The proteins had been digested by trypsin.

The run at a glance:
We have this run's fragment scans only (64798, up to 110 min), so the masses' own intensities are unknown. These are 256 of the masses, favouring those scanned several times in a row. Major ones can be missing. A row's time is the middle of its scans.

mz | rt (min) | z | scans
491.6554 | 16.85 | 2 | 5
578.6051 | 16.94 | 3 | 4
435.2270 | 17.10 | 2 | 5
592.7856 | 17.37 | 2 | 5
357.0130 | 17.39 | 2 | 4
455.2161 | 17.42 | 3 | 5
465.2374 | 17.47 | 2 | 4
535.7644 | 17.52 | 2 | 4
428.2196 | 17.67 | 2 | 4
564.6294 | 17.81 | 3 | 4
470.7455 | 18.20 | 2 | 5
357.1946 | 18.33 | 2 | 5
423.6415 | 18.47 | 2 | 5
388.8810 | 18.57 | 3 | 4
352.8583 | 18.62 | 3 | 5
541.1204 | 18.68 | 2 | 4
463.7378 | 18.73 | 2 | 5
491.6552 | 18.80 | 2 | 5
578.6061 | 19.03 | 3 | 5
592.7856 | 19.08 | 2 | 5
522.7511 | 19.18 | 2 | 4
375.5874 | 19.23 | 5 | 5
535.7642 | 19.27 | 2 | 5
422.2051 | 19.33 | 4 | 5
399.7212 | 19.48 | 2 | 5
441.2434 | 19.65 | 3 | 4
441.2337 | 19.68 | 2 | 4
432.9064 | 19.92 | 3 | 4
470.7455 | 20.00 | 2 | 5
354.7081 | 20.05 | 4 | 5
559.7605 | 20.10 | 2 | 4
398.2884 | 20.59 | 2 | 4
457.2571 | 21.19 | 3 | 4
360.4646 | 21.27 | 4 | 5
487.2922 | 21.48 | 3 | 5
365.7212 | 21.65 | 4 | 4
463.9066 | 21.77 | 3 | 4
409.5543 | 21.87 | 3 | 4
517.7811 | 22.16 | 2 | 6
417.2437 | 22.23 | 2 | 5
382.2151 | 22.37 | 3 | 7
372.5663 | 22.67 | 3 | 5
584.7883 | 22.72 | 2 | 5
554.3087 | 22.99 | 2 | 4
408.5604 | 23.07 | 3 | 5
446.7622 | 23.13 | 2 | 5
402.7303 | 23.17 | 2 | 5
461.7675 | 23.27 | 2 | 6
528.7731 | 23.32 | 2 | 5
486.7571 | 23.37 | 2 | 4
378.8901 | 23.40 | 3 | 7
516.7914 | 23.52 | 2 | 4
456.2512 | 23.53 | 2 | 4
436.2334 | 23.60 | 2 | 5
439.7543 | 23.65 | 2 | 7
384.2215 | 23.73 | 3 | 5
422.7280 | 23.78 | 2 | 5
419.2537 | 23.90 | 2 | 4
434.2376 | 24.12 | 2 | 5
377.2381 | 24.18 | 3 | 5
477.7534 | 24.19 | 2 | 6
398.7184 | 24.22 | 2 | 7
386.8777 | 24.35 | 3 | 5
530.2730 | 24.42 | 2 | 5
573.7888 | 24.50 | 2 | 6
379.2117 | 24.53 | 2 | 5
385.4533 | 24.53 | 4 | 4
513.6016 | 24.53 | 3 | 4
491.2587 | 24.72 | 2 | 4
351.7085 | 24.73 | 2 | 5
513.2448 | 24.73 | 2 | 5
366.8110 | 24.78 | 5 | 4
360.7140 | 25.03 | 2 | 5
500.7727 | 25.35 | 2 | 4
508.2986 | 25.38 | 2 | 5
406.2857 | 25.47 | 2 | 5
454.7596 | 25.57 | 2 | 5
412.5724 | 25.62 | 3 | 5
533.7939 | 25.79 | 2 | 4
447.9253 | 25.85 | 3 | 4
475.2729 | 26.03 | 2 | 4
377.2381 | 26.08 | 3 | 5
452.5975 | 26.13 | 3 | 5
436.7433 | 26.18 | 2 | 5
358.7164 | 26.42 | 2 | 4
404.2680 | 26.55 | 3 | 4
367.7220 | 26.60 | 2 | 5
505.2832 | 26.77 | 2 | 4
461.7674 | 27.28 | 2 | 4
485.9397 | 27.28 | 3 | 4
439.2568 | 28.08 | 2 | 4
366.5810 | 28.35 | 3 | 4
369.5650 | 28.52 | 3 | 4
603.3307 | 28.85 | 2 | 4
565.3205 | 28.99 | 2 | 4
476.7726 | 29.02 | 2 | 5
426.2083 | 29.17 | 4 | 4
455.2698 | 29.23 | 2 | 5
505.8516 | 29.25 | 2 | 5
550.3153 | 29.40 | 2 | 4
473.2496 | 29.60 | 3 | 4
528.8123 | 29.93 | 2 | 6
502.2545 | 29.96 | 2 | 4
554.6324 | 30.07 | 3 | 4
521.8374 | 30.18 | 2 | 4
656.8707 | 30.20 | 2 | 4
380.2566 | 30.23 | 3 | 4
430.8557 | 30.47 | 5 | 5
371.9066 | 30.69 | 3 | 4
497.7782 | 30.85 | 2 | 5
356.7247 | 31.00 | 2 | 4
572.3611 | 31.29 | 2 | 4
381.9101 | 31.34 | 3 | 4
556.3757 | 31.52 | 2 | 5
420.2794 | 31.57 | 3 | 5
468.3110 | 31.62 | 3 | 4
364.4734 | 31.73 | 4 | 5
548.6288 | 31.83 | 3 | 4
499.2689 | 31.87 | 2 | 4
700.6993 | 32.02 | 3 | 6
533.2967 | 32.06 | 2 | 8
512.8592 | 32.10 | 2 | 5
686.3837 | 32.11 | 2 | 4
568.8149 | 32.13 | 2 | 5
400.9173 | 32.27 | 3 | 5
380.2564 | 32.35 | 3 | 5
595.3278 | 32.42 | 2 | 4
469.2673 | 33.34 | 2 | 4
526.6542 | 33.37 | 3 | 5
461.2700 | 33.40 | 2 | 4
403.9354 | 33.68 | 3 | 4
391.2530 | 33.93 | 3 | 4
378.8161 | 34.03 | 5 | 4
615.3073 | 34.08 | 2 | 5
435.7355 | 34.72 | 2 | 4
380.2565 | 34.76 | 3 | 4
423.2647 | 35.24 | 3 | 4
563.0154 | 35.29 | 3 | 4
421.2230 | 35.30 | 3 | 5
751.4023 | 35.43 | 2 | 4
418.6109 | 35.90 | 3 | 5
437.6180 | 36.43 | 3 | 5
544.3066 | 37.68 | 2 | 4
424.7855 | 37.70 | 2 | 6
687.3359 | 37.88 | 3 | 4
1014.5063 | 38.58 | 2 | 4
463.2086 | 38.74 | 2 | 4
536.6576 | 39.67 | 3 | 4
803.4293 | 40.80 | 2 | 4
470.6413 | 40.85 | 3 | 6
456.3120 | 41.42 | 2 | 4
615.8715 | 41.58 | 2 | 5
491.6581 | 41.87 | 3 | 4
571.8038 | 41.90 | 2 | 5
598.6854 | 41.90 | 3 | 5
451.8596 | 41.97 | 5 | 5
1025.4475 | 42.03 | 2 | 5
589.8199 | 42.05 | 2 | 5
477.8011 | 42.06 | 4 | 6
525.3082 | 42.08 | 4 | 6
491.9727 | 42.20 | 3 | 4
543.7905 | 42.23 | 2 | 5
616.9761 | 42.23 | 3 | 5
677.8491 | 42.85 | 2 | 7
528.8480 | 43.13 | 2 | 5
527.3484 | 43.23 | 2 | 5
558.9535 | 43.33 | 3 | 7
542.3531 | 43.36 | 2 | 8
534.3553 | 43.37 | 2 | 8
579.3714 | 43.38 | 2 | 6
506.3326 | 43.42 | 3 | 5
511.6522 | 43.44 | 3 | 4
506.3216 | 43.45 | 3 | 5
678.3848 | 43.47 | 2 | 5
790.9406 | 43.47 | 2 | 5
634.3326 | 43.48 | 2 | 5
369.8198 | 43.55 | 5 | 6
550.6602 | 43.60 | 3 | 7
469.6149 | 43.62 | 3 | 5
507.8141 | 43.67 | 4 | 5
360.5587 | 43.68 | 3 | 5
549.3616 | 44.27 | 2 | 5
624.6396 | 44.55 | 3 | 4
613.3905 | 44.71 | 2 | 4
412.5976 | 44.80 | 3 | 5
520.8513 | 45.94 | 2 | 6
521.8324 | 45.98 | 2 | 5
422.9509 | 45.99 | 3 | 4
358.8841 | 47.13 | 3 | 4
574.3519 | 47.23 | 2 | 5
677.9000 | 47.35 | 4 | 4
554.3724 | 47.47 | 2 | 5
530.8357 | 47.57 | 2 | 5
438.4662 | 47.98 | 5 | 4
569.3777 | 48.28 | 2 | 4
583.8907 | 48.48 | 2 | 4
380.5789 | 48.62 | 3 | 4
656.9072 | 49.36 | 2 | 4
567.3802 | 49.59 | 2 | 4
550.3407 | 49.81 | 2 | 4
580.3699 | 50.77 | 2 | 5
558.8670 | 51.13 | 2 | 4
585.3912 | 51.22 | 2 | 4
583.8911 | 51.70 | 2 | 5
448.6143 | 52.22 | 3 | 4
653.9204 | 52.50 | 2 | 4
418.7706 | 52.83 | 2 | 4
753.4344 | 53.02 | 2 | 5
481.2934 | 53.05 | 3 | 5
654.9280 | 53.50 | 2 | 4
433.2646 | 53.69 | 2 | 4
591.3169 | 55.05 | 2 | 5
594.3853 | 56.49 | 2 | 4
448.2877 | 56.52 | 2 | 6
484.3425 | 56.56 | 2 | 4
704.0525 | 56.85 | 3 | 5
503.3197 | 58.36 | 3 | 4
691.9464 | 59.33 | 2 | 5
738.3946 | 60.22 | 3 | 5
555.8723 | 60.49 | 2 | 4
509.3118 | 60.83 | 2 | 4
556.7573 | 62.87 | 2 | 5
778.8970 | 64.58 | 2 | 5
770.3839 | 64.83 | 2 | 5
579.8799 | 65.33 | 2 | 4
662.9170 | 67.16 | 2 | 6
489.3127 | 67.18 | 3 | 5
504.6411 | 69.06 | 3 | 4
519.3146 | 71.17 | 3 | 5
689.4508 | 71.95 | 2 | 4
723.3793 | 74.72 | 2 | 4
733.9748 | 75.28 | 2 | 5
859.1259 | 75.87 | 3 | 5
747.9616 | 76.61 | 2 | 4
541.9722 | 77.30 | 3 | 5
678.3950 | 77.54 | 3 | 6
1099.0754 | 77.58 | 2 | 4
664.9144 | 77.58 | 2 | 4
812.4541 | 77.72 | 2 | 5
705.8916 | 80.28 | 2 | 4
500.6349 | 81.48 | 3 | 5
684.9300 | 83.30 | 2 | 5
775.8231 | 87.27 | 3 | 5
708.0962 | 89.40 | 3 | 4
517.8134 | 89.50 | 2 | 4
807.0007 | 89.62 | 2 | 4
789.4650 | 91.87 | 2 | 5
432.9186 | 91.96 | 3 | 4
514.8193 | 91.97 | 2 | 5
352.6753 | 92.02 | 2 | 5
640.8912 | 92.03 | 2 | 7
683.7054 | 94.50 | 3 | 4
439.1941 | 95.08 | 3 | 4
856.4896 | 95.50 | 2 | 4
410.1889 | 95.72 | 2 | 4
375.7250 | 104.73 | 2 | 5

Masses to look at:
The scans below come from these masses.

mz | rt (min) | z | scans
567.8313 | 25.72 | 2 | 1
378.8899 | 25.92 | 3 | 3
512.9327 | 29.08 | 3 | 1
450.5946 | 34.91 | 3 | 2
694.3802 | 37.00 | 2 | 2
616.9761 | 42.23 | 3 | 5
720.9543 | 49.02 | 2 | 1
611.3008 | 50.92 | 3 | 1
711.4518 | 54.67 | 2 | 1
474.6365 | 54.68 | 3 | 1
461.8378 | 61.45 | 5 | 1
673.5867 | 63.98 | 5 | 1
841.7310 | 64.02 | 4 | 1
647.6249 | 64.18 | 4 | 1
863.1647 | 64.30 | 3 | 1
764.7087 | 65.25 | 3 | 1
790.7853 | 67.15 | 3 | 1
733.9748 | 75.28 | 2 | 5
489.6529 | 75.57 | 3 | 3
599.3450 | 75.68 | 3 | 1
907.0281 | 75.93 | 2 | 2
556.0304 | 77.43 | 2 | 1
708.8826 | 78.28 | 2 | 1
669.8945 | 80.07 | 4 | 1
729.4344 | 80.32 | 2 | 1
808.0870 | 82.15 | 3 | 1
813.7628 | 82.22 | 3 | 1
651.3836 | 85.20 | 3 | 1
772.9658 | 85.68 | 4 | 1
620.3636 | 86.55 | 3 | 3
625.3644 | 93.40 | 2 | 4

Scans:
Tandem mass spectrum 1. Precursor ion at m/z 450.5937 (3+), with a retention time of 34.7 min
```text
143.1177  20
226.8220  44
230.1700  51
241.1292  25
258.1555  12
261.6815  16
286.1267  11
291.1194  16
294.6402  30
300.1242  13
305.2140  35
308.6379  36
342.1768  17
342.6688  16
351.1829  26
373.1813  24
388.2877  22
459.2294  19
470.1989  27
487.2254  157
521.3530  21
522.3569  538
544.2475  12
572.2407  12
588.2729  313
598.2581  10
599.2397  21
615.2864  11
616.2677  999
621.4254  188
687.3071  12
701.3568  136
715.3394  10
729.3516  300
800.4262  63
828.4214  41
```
Hits:
- TRDNEIVAK(+304.21) (confidence 0.99)
Ion assignments: y2 at 522.3569, y2^2 at 261.6815, y3 at 621.4254, b2 at 258.1555, b3 at 373.1813, b4 at 487.2254, b5 at 616.2677, b5^2 at 308.6379, b6 at 729.3516, b7 at 828.4214, b2-NH3 at 241.1292, b4-NH3 at 470.1989, b5-H2O at 598.2581, b5-NH3 at 599.2397, b5-NH3^2 at 300.1242, a4 at 459.2294, a5 at 588.2729, a6 at 701.3568, a7 at 800.4262, cleaved tag at 305.2140

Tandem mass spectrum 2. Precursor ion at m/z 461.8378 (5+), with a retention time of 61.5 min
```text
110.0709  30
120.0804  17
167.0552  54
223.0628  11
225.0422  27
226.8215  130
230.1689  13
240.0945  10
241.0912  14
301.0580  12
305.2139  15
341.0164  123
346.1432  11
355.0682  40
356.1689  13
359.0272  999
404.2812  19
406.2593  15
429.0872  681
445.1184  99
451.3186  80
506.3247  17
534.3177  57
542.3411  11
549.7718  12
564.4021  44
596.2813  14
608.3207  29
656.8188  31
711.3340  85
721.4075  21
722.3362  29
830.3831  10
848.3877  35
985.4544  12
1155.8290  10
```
Hits:
- (+304.21)-TGAAGSLMDVLHHPGMNHR (confidence 0.90)
Ion assignments: y6 at 711.3340, y6^2 at 356.1689, y7 at 848.3877, y8 at 985.4544, y9^2 at 549.7718, y11^2 at 656.8188, y12^2 at 722.3362, b1 at 406.2593, b3 at 534.3177, a3 at 506.3247, immonium H at 110.0709, cleaved tag at 305.2139

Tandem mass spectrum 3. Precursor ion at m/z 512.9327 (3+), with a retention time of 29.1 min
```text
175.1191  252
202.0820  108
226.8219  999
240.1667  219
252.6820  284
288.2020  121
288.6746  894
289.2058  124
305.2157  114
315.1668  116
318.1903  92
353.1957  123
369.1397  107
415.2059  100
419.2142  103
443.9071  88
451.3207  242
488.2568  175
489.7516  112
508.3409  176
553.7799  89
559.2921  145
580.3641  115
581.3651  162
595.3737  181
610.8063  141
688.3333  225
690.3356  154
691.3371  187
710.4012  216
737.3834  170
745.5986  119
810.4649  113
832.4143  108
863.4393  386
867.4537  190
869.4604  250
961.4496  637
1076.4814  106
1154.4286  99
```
Hits:
- (+304.21)-RN(+0.98)EAAMAGGGAAR (confidence 0.99)
Ion assignments: y1 at 175.1191, y6 at 488.2568, y7 at 559.2921, y8 at 690.3356, y10 at 832.4143, y11 at 961.4496, y12 at 1076.4814, b2^2 at 288.6746, b3^2 at 353.1957, b6^2 at 489.7516, b8^2 at 553.7799, b10^2 at 610.8063, cleaved tag at 305.2157

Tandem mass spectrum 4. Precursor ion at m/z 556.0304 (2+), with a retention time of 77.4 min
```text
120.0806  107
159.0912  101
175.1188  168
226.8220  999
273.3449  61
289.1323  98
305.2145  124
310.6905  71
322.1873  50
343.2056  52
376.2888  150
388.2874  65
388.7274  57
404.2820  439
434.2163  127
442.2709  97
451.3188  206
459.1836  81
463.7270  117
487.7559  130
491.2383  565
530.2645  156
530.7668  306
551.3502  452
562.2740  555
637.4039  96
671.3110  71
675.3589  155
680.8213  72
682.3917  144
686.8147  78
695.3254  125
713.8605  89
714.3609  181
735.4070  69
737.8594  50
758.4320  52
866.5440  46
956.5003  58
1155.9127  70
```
Hits: unidentified

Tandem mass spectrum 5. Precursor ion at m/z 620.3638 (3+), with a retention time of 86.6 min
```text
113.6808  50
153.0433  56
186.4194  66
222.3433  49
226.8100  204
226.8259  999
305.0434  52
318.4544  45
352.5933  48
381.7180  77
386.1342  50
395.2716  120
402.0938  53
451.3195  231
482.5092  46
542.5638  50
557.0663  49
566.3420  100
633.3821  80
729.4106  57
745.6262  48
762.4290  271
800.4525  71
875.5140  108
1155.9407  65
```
Hits:
- (+304.21)-SLQELLAAYDK(+304.21) (confidence 0.99)
Ion assignments: y1 at 451.3195, y2 at 566.3420, y3 at 729.4106, y4 at 800.4525, b3 at 633.3821, b4 at 762.4290, b5 at 875.5140

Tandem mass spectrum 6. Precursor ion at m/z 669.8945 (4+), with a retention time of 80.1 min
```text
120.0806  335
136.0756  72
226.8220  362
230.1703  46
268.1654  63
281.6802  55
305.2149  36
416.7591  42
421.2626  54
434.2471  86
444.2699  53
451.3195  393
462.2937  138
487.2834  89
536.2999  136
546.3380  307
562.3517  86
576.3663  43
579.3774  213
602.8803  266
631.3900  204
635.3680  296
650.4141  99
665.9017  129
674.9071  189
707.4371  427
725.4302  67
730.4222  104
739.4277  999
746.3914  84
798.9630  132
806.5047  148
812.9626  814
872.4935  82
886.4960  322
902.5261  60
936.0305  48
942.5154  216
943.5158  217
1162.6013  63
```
Hits:
- (+304.21)-DK(+304.21)APALGSEFFVVGAQK(+304.21) (confidence 0.99)
Ion assignments: y1 at 451.3195, y2 at 579.3774, y3 at 650.4141, y4 at 707.4371, y5 at 806.5047, b3^2 at 462.2937, b5^2 at 546.3380, b6^2 at 602.8803, b7^2 at 631.3900, b8^2 at 674.9071, b9^2 at 739.4277, b10^2 at 812.9626, b11^2 at 886.4960, b12^2 at 936.0305, y2-NH3 at 562.3517, y2-NH3^2 at 281.6802, b8-H2O^2 at 665.9017, b9-H2O^2 at 730.4222, immonium F at 120.0806, cleaved tag at 305.2149
Apparently also in the isolation window: (+304.21)-GSSVPIGYPVWNTGLR [z=3] - b3 at 536.2999, b4 at 635.3680, y6 at 746.3914, b7 at 902.5261, y8 at 942.5154, y10 at 1162.6013

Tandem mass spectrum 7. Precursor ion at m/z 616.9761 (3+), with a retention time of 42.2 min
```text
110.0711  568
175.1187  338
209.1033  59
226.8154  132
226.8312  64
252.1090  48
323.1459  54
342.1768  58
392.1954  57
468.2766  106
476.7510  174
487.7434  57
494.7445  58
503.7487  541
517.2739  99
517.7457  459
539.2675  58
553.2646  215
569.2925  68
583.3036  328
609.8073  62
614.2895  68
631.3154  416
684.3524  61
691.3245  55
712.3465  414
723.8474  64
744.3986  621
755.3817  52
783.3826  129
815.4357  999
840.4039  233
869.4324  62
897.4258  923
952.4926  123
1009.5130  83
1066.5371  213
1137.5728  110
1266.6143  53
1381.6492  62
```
Hits:
- (+304.21)-YDEAGGHAINNIDR (confidence 0.99)
Ion assignments: y1 at 175.1187, y4 at 517.2739, y5 at 631.3154, y6 at 744.3986, y7 at 815.4357, y8 at 952.4926, y8^2 at 476.7510, y9 at 1009.5130, y10 at 1066.5371, y11 at 1137.5728, y11^2 at 569.2925, y12 at 1266.6143, y13 at 1381.6492, y13^2 at 691.3245, b1 at 468.2766, b2 at 583.3036, b3 at 712.3465, b4 at 783.3826, b5 at 840.4039, b6 at 897.4258, b7^2 at 517.7457, b8^2 at 553.2646, b9^2 at 609.8073, b11^2 at 723.8474, y5-NH3 at 614.2895, a3 at 684.3524, a6 at 869.4324, int(HA) at 209.1033, int(GGH) at 252.1090, int(AGGH) at 323.1459, int(INN) at 342.1768, immonium H at 110.0711

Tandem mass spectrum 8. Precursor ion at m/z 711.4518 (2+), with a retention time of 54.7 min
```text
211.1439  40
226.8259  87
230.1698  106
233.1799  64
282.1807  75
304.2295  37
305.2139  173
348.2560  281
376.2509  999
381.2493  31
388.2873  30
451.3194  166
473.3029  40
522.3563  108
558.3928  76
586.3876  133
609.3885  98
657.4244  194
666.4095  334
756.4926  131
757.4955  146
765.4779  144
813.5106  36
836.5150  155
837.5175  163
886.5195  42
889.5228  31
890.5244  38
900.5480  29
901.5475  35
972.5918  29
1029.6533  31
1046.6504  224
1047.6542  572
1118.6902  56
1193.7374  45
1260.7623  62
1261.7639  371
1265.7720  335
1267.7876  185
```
Hits:
- (+304.21)-APIAVGSAK(+304.21) (confidence 0.99)
Ion assignments: y1 at 451.3194, y2 at 522.3563, y3 at 609.3885, y4 at 666.4095, y5 at 765.4779, y6 at 836.5150, y8 at 1046.6504, b1 at 376.2509, b2 at 473.3029, b3 at 586.3876, b4 at 657.4244, b5 at 756.4926, b6 at 813.5106, b7 at 900.5480, a1 at 348.2560, a3 at 558.3928, int(PI) at 211.1439, int(PIA) at 282.1807, int(PIAV) at 381.2493, cleaved tag at 305.2139, y6+i at 837.5175

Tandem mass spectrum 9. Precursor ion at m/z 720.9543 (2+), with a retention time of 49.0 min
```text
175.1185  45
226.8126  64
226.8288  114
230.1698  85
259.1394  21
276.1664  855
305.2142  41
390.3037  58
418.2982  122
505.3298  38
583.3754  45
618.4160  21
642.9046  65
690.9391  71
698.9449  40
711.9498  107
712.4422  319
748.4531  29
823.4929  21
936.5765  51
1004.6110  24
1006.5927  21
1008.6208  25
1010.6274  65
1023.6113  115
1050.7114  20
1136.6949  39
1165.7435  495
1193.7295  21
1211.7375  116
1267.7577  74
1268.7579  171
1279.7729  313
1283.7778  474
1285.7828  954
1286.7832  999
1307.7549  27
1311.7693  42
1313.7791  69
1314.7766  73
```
Hits:
- (+304.21)-ISIK(+304.21)DTR (confidence 0.99)
Ion assignments: y1 at 175.1185, y2 at 276.1664, y4 at 823.4929, y5 at 936.5765, y6 at 1023.6113, b1 at 418.2982, b2 at 505.3298, b3 at 618.4160, b4 at 1050.7114, b5 at 1165.7435, b5^2 at 583.3754, y2-NH3 at 259.1394, y6-NH3 at 1006.5927, a1 at 390.3037, precursor-H2O^2 at 711.9498, precursor-NH3^2 at 712.4422, int(SIK(+304.21)D) at 748.4531, cleaved tag at 305.2142

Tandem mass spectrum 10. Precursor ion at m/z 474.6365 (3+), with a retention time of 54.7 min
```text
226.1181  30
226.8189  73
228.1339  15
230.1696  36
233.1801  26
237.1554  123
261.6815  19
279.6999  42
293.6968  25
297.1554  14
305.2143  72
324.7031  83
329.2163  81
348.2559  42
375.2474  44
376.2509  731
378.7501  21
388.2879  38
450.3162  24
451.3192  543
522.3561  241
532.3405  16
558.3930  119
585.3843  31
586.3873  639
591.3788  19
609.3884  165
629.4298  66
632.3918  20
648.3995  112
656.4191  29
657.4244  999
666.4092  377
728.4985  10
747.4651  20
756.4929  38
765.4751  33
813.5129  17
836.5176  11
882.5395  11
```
Same neutral mass as scan 8, at another charge and at about the same time. Shared peaks include that scan's b5, b6, y1, y2, y3, y4, y5 and y6.
Hits:
- (+304.21)-APIAVGSAK(+304.21) (confidence 0.99)
Ion assignments: y1 at 451.3192, y2 at 522.3561, y2^2 at 261.6815, y3 at 609.3884, y4 at 666.4092, y5 at 765.4751, y6 at 836.5176, b1 at 376.2509, b3 at 586.3873, b4 at 657.4244, b5 at 756.4929, b6 at 813.5129, y3-H2O at 591.3788, y4-H2O at 648.3995, y4-H2O^2 at 324.7031, y5-H2O at 747.4651, b7-H2O at 882.5395, a1 at 348.2559, a3 at 558.3930, a4 at 629.4298, a5 at 728.4985, int(AVG) at 228.1339, cleaved tag at 305.2143

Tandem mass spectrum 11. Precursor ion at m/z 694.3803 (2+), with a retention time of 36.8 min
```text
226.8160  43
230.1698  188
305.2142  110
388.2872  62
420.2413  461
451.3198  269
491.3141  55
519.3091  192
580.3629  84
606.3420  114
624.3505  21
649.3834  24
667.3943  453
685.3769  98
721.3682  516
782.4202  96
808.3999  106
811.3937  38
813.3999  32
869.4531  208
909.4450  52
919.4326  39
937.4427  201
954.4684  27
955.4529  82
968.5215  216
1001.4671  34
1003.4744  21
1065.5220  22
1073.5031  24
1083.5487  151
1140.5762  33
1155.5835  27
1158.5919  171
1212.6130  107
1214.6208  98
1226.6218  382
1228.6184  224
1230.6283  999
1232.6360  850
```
Hits:
- (+304.21)-DVSDSEK(+304.21) (confidence 0.99)
Ion assignments: y1 at 451.3198, y2 at 580.3629, y3 at 667.3943, y4 at 782.4202, y5 at 869.4531, y6 at 968.5215, b1 at 420.2413, b2 at 519.3091, b3 at 606.3420, b4 at 721.3682, b5 at 808.3999, b6 at 937.4427, y3-H2O at 649.3834, b6-H2O at 919.4326, a2 at 491.3141, a6 at 909.4450, precursor-H2O^2 at 685.3769, cleaved tag at 305.2142

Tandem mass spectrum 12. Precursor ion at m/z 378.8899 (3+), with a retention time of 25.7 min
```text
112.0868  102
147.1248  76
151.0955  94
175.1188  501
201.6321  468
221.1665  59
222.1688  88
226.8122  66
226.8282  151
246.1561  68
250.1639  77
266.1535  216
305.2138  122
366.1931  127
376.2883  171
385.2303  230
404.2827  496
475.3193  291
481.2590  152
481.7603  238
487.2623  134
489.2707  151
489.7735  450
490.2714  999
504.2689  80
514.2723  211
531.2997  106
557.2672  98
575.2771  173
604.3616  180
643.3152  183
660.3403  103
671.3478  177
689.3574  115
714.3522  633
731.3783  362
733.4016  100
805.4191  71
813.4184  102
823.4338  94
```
Hits:
- (+304.21)-VAEEARR (confidence 0.99)
Ion assignments: y1 at 175.1188, y3^2 at 201.6321, y4 at 531.2997, y4^2 at 266.1535, y5 at 660.3403, y6 at 731.3783, y6^2 at 366.1931, b1 at 404.2827, b2 at 475.3193, b3 at 604.3616, b4 at 733.4016, y3-NH3 at 385.2303, y4-NH3 at 514.2723, y5-NH3 at 643.3152, y6-NH3 at 714.3522, a1 at 376.2883, immonium R-NH3 at 112.0868, cleaved tag at 305.2138

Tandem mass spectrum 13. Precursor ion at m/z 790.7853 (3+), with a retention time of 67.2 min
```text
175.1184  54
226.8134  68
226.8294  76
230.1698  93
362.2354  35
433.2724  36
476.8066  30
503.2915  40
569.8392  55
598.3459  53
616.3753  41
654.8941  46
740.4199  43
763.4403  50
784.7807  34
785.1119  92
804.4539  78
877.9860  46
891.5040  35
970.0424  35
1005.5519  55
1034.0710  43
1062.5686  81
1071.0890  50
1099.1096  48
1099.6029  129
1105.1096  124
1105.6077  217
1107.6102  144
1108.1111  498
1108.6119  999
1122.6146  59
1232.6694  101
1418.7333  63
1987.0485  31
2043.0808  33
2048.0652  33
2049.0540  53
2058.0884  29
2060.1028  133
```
Hits:
- (+304.21)-GASK(+304.21)GEGLGNQFLTNIR (confidence 0.99)
Ion assignments: y1 at 175.1184, y4 at 503.2915, y5 at 616.3753, y6 at 763.4403, y7 at 891.5040, y8 at 1005.5519, y9 at 1062.5686, y11 at 1232.6694, y13 at 1418.7333, b1 at 362.2354, b2 at 433.2724, b4^2 at 476.8066, b6^2 at 569.8392, b7^2 at 598.3459, b8^2 at 654.8941, b10^2 at 740.4199, b11^2 at 804.4539, b12^2 at 877.9860, precursor-H2O^3 at 784.7807, precursor-NH3^3 at 785.1119

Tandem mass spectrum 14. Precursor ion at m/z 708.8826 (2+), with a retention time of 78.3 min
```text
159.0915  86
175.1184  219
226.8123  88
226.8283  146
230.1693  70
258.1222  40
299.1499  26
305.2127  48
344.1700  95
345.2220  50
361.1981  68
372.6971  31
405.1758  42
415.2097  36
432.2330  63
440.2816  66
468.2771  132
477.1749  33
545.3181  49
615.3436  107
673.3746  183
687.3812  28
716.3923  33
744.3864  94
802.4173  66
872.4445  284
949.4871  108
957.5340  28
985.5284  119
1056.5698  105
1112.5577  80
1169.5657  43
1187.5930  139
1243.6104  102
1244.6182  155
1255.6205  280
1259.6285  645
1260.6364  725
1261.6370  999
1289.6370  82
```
Hits:
- (+304.21)-YFEQLAWR (confidence 0.99)
Ion assignments: y1 at 175.1184, y2 at 361.1981, y3 at 432.2330, y4 at 545.3181, y5 at 673.3746, y6 at 802.4173, y7 at 949.4871, b1 at 468.2771, b2 at 615.3436, b3 at 744.3864, b4 at 872.4445, b5 at 985.5284, b6 at 1056.5698, y2-NH3 at 344.1700, y3-NH3 at 415.2097, a1 at 440.2816, a3 at 716.3923, a5 at 957.5340, int(FEQ) at 405.1758, immonium W at 159.0915, cleaved tag at 305.2127

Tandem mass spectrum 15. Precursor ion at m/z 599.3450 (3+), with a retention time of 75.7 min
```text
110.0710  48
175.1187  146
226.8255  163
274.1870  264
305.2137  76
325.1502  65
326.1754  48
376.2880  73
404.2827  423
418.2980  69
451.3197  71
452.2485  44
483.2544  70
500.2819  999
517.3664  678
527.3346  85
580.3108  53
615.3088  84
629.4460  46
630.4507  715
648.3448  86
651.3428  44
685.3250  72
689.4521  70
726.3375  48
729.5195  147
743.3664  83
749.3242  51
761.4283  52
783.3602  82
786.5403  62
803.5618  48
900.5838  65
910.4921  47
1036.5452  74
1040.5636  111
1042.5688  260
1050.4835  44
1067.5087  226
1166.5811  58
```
Hits:
- (+304.21)-VILVGN(-17.03)LGQDPEVR (confidence 0.25)
- (+304.21)-VILVGNLGQ(-17.03)DPEVR (confidence 0.20)
Ion assignments (first sequence): y1 at 175.1187, y2 at 274.1870, y4 at 500.2819, y5 at 615.3088, y6 at 743.3664, y10 at 1067.5087, y11 at 1166.5811, b1 at 404.2827, b2 at 517.3664, b3 at 630.4507, b4 at 729.5195, b5 at 786.5403, y4-NH3 at 483.2544, y6-NH3 at 726.3375, y7-NH3 at 783.3602, y10-NH3 at 1050.4835, a1 at 376.2880, int(GN(-17.03)LG) at 325.1502, cleaved tag at 305.2137

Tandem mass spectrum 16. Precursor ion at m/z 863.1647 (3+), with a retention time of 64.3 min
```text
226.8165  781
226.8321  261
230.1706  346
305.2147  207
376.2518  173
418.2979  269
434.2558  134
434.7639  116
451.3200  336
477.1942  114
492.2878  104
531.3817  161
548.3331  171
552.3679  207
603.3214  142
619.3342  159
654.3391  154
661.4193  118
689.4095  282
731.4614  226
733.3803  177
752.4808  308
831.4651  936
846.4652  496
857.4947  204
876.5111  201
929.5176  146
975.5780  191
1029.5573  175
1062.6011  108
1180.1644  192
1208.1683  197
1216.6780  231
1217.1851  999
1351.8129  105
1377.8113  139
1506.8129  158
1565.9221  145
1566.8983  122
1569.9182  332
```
Hits:
- (+304.21)-LLAEHNLDASAIK(+304.21)GTGVGGR (confidence 0.90)
Ion assignments: y7 at 603.3214, y12 at 1377.8113, y12^2 at 689.4095, b1 at 418.2979, b2 at 531.3817, b4 at 731.4614, b5^2 at 434.7639, precursor-NH3^3 at 857.4947, cleaved tag at 305.2147
Apparently also in the isolation window: (+304.21)-AATITNVSLTK(+304.21) [z=2] - y1 at 451.3200, b3 at 548.3331, y2 at 552.3679, b4 at 661.4193, y4 at 752.4808, b6 at 876.5111, b7 at 975.5780, y10 at 1351.8129

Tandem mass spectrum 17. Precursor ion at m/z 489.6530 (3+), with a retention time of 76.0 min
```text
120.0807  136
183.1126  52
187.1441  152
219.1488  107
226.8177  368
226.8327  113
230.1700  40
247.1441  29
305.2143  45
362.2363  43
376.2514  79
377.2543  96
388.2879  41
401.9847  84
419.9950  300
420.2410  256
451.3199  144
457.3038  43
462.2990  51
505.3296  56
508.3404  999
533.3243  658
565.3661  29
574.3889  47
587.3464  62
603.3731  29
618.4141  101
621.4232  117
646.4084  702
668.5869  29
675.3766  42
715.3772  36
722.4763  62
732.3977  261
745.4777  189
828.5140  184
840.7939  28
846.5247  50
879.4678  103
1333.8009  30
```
Hits:
- (+304.21)-DLIVTIGK(+304.21) (confidence 0.99)
Ion assignments: y1 at 451.3199, y2 at 508.3404, y3 at 621.4232, y4 at 722.4763, b1 at 420.2410, b2 at 533.3243, b3 at 646.4084, b4 at 745.4777, b5 at 846.5247, b5-H2O at 828.5140, a2 at 505.3296, a3 at 618.4141, cleaved tag at 305.2143

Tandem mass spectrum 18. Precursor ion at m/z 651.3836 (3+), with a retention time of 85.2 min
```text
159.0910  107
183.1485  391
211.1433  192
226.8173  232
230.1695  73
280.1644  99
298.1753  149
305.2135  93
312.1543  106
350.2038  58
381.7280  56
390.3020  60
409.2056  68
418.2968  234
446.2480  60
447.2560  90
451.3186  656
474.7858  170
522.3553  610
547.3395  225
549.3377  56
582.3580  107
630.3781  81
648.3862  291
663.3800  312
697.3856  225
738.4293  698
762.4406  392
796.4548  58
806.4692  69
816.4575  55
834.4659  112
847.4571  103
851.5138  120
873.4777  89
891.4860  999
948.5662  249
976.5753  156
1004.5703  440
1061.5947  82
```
Hits:
- (+304.21)-LETWGLPLSEAK(+304.21) (confidence 0.99)
Ion assignments: y1 at 451.3186, y2 at 522.3553, y4 at 738.4293, y5 at 851.5138, y6 at 948.5662, y6^2 at 474.7858, b1 at 418.2968, b2 at 547.3395, b3 at 648.3862, b4 at 834.4659, b5 at 891.4860, b6 at 1004.5703, b3-H2O at 630.3781, b4-H2O at 816.4575, b5-H2O at 873.4777, a1 at 390.3020, a4 at 806.4692, a6 at 976.5753, int(LP-CO) at 183.1485, int(LP) at 211.1433, int(PLS-H2O) at 280.1644, int(PLS) at 298.1753, immonium W at 159.0910, cleaved tag at 305.2135
Apparently also in the isolation window: (+304.21)-IMNVLGEPVDMK(+304.21) [z=3] - b2 at 549.3377, y2 at 582.3580, b3 at 663.3800, y3 at 697.3856, y4 at 796.4548, b7 at 1061.5947

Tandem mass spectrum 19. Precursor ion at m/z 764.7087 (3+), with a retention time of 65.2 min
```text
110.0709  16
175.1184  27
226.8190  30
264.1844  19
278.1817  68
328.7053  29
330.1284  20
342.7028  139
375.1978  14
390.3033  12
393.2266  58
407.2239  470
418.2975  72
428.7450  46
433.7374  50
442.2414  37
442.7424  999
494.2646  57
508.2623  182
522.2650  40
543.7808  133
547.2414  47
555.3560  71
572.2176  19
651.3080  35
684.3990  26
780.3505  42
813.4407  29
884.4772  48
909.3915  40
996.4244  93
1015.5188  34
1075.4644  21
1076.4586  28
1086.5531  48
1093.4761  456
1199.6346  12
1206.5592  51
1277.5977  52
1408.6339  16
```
Hits:
- (+304.21)-LHEEAMALPSEEEFAER (confidence 0.99)
Ion assignments: y1 at 175.1184, y3 at 375.1978, y4 at 522.2650, y5 at 651.3080, y6 at 780.3505, y7 at 909.3915, y8 at 996.4244, y9 at 1093.4761, y9^2 at 547.2414, y10 at 1206.5592, y11 at 1277.5977, y12 at 1408.6339, b1 at 418.2975, b2 at 555.3560, b2^2 at 278.1817, b3 at 684.3990, b3^2 at 342.7028, b4 at 813.4407, b4^2 at 407.2239, b5 at 884.4772, b5^2 at 442.7424, b6 at 1015.5188, b6^2 at 508.2623, b7 at 1086.5531, b7^2 at 543.7808, b8 at 1199.6346, y9-H2O at 1075.4644, y9-NH3 at 1076.4586, b5-H2O^2 at 433.7374, a1 at 390.3033, int(EEA) at 330.1284, int(PSEEE) at 572.2176, immonium H at 110.0709

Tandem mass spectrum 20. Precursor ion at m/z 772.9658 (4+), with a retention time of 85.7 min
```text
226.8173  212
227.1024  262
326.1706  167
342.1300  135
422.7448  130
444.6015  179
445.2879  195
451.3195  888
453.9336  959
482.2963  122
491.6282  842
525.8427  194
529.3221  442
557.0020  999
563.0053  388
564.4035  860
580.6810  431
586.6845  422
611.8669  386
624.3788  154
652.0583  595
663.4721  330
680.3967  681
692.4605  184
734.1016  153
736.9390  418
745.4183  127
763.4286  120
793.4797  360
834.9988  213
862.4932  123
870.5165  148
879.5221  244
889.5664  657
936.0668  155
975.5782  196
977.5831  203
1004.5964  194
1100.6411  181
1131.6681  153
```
Hits:
- (+304.21)-VK(+304.21)VN(+0.98)GDHLITALTIDPEVLK(+304.21) (confidence 0.95)
Ion assignments: y1 at 451.3195, y2 at 564.4035, y3 at 663.4721, y5 at 889.5664, y5^2 at 445.2879, y6 at 1004.5964, b4^2 at 525.8427, b6^2 at 611.8669, b7^2 at 680.3967, b7^3 at 453.9336, b8^2 at 736.9390, b8^3 at 491.6282, b9^2 at 793.4797, b9^3 at 529.3221, b10^3 at 563.0053, b11^2 at 879.5221, b11^3 at 586.6845, b12^2 at 936.0668, b12^3 at 624.3788, b15^2 at 1100.6411, b15^3 at 734.1016, b10-H2O^2 at 834.9988, b11-H2O^2 at 870.5165, b13-H2O^2 at 977.5831, int(PE) at 227.1024, int(IDP) at 326.1706, int(DPE) at 342.1300

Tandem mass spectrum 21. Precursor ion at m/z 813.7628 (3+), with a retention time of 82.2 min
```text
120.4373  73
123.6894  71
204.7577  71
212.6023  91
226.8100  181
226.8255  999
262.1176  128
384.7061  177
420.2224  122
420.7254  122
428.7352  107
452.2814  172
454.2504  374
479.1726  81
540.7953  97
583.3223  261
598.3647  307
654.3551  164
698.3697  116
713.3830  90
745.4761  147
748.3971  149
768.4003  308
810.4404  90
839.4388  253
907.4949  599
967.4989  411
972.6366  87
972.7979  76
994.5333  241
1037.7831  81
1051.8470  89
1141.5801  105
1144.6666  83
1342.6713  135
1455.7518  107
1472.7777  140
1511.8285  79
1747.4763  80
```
Hits:
- (+304.21)-FMANAQISNFSP(+15.99)PDNPIVR selected as M+1 (confidence 0.85)
- (+304.21)-FMANAQISNFSPP(+15.99)DNPIVR selected as M+1 (confidence 0.05)
Ion assignments (first sequence): y5 at 598.3647, y6 at 713.3830, y7 at 810.4404, b1 at 452.2814, b2 at 583.3223, b3 at 654.3551, b4 at 768.4003, b5 at 839.4388, b6 at 967.4989

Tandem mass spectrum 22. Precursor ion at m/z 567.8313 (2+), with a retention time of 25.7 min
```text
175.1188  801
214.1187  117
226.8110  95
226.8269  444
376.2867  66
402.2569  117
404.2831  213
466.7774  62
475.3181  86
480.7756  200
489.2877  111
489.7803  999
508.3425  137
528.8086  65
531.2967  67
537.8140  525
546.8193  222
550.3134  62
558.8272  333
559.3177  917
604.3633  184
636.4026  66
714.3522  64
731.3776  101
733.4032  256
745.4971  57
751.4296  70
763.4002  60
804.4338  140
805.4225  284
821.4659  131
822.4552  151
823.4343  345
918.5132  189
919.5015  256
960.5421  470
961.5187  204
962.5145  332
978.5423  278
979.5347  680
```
The same neutral mass as scan 12, at another charge and at about the same time. Shared peaks include that scan's b1, b2, b3, b4, y1, y4 and y6.
Hits:
- (+304.21)-VAEEARR (confidence 0.99)
Ion assignments: y1 at 175.1188, y3 at 402.2569, y4 at 531.2967, y6 at 731.3776, b1 at 404.2831, b2 at 475.3181, b3 at 604.3633, b4 at 733.4032, b5 at 804.4338, b6 at 960.5421, b6^2 at 480.7756, y6-NH3 at 714.3522, a1 at 376.2867, precursor-H2O^2 at 558.8272, precursor-NH3^2 at 559.3177

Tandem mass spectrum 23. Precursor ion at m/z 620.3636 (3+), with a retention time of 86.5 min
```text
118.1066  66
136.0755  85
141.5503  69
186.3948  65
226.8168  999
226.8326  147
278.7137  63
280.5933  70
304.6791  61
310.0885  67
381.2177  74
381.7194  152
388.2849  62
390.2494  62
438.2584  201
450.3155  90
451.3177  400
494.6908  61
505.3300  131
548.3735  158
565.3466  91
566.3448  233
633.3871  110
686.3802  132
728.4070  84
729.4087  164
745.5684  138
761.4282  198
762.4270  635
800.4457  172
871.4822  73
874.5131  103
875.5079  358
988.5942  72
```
Same precursor as scan 5 and at about the same time. The peaks in common include that scan's b3, b4, b5, y1, y2, y3 and y4.
Hits:
- (+304.21)-SLQELLAAYDK(+304.21) (confidence 0.99)
Ion assignments: y1 at 451.3177, y2 at 566.3448, y3 at 729.4087, y4 at 800.4457, y5 at 871.4822, b2 at 505.3300, b3 at 633.3871, b4 at 762.4270, b5 at 875.5079, b6 at 988.5942, immonium Y at 136.0755

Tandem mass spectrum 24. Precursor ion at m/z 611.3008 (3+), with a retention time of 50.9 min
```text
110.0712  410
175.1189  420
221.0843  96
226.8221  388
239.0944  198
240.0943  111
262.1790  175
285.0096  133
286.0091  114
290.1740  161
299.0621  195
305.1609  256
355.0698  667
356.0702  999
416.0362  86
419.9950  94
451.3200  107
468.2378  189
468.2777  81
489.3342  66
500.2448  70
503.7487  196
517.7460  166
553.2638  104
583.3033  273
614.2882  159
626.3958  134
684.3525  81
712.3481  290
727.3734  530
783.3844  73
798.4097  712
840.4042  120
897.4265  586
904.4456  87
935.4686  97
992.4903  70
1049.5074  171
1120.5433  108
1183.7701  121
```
Hits:
- (+304.21)-YDEAGGHAINN(-17.03)IDR (confidence 0.50)
- (+304.21)-YDEAGGHAIN(-17.03)NIDR (confidence 0.25)
Ion assignments (first sequence): y1 at 175.1189, y4 at 500.2448, y5 at 614.2882, y6 at 727.3734, y7 at 798.4097, y8 at 935.4686, y8^2 at 468.2378, y9 at 992.4903, y10 at 1049.5074, y11 at 1120.5433, b1 at 468.2777, b2 at 583.3033, b3 at 712.3481, b4 at 783.3844, b5 at 840.4042, b6 at 897.4265, b7^2 at 517.7460, b8^2 at 553.2638, a3 at 684.3525, immonium H at 110.0712

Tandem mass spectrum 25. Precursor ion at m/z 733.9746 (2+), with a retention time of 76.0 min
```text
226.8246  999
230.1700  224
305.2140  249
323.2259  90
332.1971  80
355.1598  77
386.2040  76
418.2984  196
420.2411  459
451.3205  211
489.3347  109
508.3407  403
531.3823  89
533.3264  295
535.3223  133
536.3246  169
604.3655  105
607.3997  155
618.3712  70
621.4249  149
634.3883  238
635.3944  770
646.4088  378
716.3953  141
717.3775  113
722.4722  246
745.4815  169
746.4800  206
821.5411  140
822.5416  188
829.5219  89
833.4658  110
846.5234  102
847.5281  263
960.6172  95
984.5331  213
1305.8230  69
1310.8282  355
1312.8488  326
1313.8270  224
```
The same neutral mass as scan 17, at another charge and at about the same time. The peaks in common include that scan's b2, b3, b4, b5, y1, y2, y3 and y4.
Hits:
- (+304.21)-DLIVTIGK(+304.21) (confidence 0.99)
Ion assignments: y1 at 451.3205, y2 at 508.3407, y3 at 621.4249, y4 at 722.4722, y5 at 821.5411, b1 at 420.2411, b2 at 533.3264, b3 at 646.4088, b4 at 745.4815, b5 at 846.5234, cleaved tag at 305.2140

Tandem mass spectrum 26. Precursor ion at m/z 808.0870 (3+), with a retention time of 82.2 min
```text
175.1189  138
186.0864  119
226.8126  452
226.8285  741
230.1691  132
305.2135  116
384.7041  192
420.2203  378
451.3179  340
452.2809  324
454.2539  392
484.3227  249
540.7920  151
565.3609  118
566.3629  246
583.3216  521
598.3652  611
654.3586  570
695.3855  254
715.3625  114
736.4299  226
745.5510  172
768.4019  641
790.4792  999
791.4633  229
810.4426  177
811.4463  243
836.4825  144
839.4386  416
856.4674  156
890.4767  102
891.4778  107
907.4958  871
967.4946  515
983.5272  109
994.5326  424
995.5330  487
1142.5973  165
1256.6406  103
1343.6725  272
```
Hits:
- (+304.21)-FMANAQISNFSPPDNPIVR (confidence 0.99)
Ion assignments: y1 at 175.1189, y4 at 484.3227, y5 at 598.3652, y7 at 810.4426, y8 at 907.4958, y8^2 at 454.2539, y9 at 994.5326, b1 at 452.2809, b2 at 583.3216, b3 at 654.3586, b4 at 768.4019, b5 at 839.4386, b6 at 967.4946, y6-H2O at 695.3855, y8-NH3 at 890.4767, a5 at 811.4463, int(AN) at 186.0864, cleaved tag at 305.2135, y8-NH3+i at 891.4778, y9+i at 995.5330

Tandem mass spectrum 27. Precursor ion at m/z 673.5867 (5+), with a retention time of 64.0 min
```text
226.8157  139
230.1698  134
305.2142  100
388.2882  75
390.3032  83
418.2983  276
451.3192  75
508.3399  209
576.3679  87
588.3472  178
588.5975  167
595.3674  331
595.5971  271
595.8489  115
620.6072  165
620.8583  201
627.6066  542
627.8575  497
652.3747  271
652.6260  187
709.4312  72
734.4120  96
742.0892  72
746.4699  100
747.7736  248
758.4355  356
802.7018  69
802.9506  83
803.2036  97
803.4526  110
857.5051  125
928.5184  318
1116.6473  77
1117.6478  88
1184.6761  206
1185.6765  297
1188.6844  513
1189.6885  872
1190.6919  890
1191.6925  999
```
Hits:
- (+304.21)-GAIGMLK(+304.21)VEGK(+304.21)EDHEVYSGK(+304.21) (confidence 0.90)
Ion assignments: y1 at 451.3192, y2 at 508.3399, y3 at 595.3674, y4 at 758.4355, y5 at 857.5051, b5 at 734.4120, b12^3 at 709.4312, b13^3 at 747.7736, b14^2 at 1189.6885, cleaved tag at 305.2142

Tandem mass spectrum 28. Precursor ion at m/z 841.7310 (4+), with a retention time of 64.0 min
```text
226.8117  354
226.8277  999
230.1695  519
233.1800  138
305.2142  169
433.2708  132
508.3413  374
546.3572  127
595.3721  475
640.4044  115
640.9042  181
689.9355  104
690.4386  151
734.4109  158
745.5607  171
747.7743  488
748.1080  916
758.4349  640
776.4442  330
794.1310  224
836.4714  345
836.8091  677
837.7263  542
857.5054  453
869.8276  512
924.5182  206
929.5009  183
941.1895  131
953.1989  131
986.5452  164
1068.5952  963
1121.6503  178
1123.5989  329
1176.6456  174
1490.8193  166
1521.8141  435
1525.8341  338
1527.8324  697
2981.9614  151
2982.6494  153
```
The same neutral mass as scan 27, at another charge and at about the same time. Recurring here: scan 27's b5, b13^3, y2, y3, y4 and y5.
Hits:
- (+304.21)-GAIGMLK(+304.21)VEGK(+304.21)EDHEVYSGK(+304.21) (confidence 0.99)
Ion assignments: y2 at 508.3413, y3 at 595.3721, y4 at 758.4349, y5 at 857.5054, y6 at 986.5452, y7 at 1123.5989, b2 at 433.2708, b3 at 546.3572, b5 at 734.4109, b7^2 at 640.4044, b8^2 at 689.9355, b13^3 at 747.7743, b15^3 at 836.4714, cleaved tag at 305.2142, b8^2+i at 690.4386, b13^3+i at 748.1080, b15^3+i at 836.8091

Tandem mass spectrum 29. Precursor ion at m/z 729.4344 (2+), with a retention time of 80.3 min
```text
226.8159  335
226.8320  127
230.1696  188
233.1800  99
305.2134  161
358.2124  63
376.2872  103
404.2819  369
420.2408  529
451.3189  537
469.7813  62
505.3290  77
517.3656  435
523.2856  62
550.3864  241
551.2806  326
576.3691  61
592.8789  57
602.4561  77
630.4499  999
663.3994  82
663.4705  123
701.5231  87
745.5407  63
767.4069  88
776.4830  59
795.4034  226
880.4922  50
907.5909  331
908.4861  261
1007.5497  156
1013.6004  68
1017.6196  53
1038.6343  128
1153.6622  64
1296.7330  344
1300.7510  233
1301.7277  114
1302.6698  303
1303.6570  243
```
Hits:
- (+304.21)-DMPFLVK(+304.21) (confidence 0.98)
Ion assignments: y1 at 451.3189, y2 at 550.3864, y3 at 663.4705, y5 at 907.5909, y6 at 1038.6343, b1 at 420.2408, b2 at 551.2806, b4 at 795.4034, b5 at 908.4861, b6 at 1007.5497, a2 at 523.2856, a4 at 767.4069, a5 at 880.4922, int(PFL) at 358.2124, cleaved tag at 305.2134

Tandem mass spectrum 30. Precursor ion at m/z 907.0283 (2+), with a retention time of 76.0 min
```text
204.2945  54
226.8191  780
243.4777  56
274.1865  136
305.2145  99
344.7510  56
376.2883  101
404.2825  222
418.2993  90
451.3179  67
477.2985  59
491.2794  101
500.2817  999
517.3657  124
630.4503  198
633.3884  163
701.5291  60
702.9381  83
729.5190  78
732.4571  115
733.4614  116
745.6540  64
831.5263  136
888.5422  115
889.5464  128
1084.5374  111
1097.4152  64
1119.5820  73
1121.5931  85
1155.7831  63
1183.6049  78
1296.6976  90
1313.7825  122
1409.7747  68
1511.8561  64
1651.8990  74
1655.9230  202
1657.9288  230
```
Hits:
- (+304.21)-VILVGNLGQDPEVR (confidence 0.90)
Ion assignments: y2 at 274.1865, y4 at 500.2817, y10 at 1084.5374, y11 at 1183.6049, y12 at 1296.6976, y13 at 1409.7747, b1 at 404.2825, b2 at 517.3657, b3 at 630.4503, b4 at 729.5190, b10 at 1313.7825, a1 at 376.2883, a4 at 701.5291, cleaved tag at 305.2145

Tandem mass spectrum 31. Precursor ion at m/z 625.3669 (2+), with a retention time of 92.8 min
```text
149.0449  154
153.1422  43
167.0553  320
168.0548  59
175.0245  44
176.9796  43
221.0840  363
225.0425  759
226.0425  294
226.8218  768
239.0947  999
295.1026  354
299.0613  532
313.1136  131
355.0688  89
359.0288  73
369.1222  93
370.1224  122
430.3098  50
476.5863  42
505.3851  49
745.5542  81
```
Hits: no peptide assigned

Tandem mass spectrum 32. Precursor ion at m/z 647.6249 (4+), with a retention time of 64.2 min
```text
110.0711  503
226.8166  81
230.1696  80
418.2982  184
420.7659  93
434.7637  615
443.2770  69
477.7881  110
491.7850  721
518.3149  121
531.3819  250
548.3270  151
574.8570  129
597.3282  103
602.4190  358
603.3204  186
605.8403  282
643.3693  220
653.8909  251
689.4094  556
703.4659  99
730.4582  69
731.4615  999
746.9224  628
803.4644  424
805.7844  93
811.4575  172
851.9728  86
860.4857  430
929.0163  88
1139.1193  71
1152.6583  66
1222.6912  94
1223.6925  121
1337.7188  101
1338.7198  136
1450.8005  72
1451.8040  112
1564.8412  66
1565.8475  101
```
The same neutral mass as scan 16, at another charge and at about the same time. Shared peaks include that scan's b1, b2, b4, b5^2, y7 and y12^2.
Hits:
- (+304.21)-LLAEHNLDASAIK(+304.21)GTGVGGR (confidence 0.99)
Ion assignments: y7 at 603.3204, y8^2 at 518.3149, y9^2 at 574.8570, y11^2 at 653.8909, y12^2 at 689.4094, y13^2 at 746.9224, y14^2 at 803.4644, y15^2 at 860.4857, y16^2 at 929.0163, b1 at 418.2982, b2 at 531.3819, b3 at 602.4190, b4 at 731.4615, b5^2 at 434.7637, b6^2 at 491.7850, b7^2 at 548.3270, b8^2 at 605.8403, y15-NH3^2 at 851.9728, b8-NH3^2 at 597.3282, a4 at 703.4659, precursor-NH3^4 at 643.3693, immonium H at 110.0711

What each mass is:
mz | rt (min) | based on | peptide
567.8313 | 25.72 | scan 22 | (+304.21)-VAEEARR
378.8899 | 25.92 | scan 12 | (+304.21)-VAEEARR
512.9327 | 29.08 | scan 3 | (+304.21)-RN(+0.98)EAAMAGGGAAR
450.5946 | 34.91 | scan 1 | TRDNEIVAK(+304.21)
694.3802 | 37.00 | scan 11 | (+304.21)-DVSDSEK(+304.21)
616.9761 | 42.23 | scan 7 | (+304.21)-YDEAGGHAINNIDR
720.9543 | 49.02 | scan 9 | (+304.21)-ISIK(+304.21)DTR
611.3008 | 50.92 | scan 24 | (+304.21)-YDEAGGHAINN(-17.03)IDR (only a guess)
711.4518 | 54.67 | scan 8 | (+304.21)-APIAVGSAK(+304.21)
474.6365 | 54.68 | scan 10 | (+304.21)-APIAVGSAK(+304.21)
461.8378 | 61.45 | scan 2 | (+304.21)-TGAAGSLMDVLHHPGMNHR
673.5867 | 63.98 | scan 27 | (+304.21)-GAIGMLK(+304.21)VEGK(+304.21)EDHEVYSGK(+304.21)
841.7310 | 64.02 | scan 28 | (+304.21)-GAIGMLK(+304.21)VEGK(+304.21)EDHEVYSGK(+304.21)
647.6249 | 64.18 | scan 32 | (+304.21)-LLAEHNLDASAIK(+304.21)GTGVGGR
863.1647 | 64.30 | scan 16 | (+304.21)-LLAEHNLDASAIK(+304.21)GTGVGGR
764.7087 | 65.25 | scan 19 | (+304.21)-LHEEAMALPSEEEFAER
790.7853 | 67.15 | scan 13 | (+304.21)-GASK(+304.21)GEGLGNQFLTNIR
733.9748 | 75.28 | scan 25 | (+304.21)-DLIVTIGK(+304.21)
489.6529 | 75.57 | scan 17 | (+304.21)-DLIVTIGK(+304.21)
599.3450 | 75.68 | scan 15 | (+304.21)-VILVGN(-17.03)LGQDPEVR (only a guess)
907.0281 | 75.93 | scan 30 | (+304.21)-VILVGNLGQDPEVR
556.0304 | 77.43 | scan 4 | unassigned
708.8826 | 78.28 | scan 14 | (+304.21)-YFEQLAWR
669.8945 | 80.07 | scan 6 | (+304.21)-DK(+304.21)APALGSEFFVVGAQK(+304.21)
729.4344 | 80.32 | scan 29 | (+304.21)-DMPFLVK(+304.21)
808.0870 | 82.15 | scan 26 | (+304.21)-FMANAQISNFSPPDNPIVR
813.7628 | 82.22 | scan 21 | (+304.21)-FMANAQISNFSP(+15.99)PDNPIVR selected as M+1 (site uncertain)
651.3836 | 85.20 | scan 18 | (+304.21)-LETWGLPLSEAK(+304.21)
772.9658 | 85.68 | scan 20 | (+304.21)-VK(+304.21)VN(+0.98)GDHLITALTIDPEVLK(+304.21)
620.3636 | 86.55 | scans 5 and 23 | (+304.21)-SLQELLAAYDK(+304.21)
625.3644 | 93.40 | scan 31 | unassigned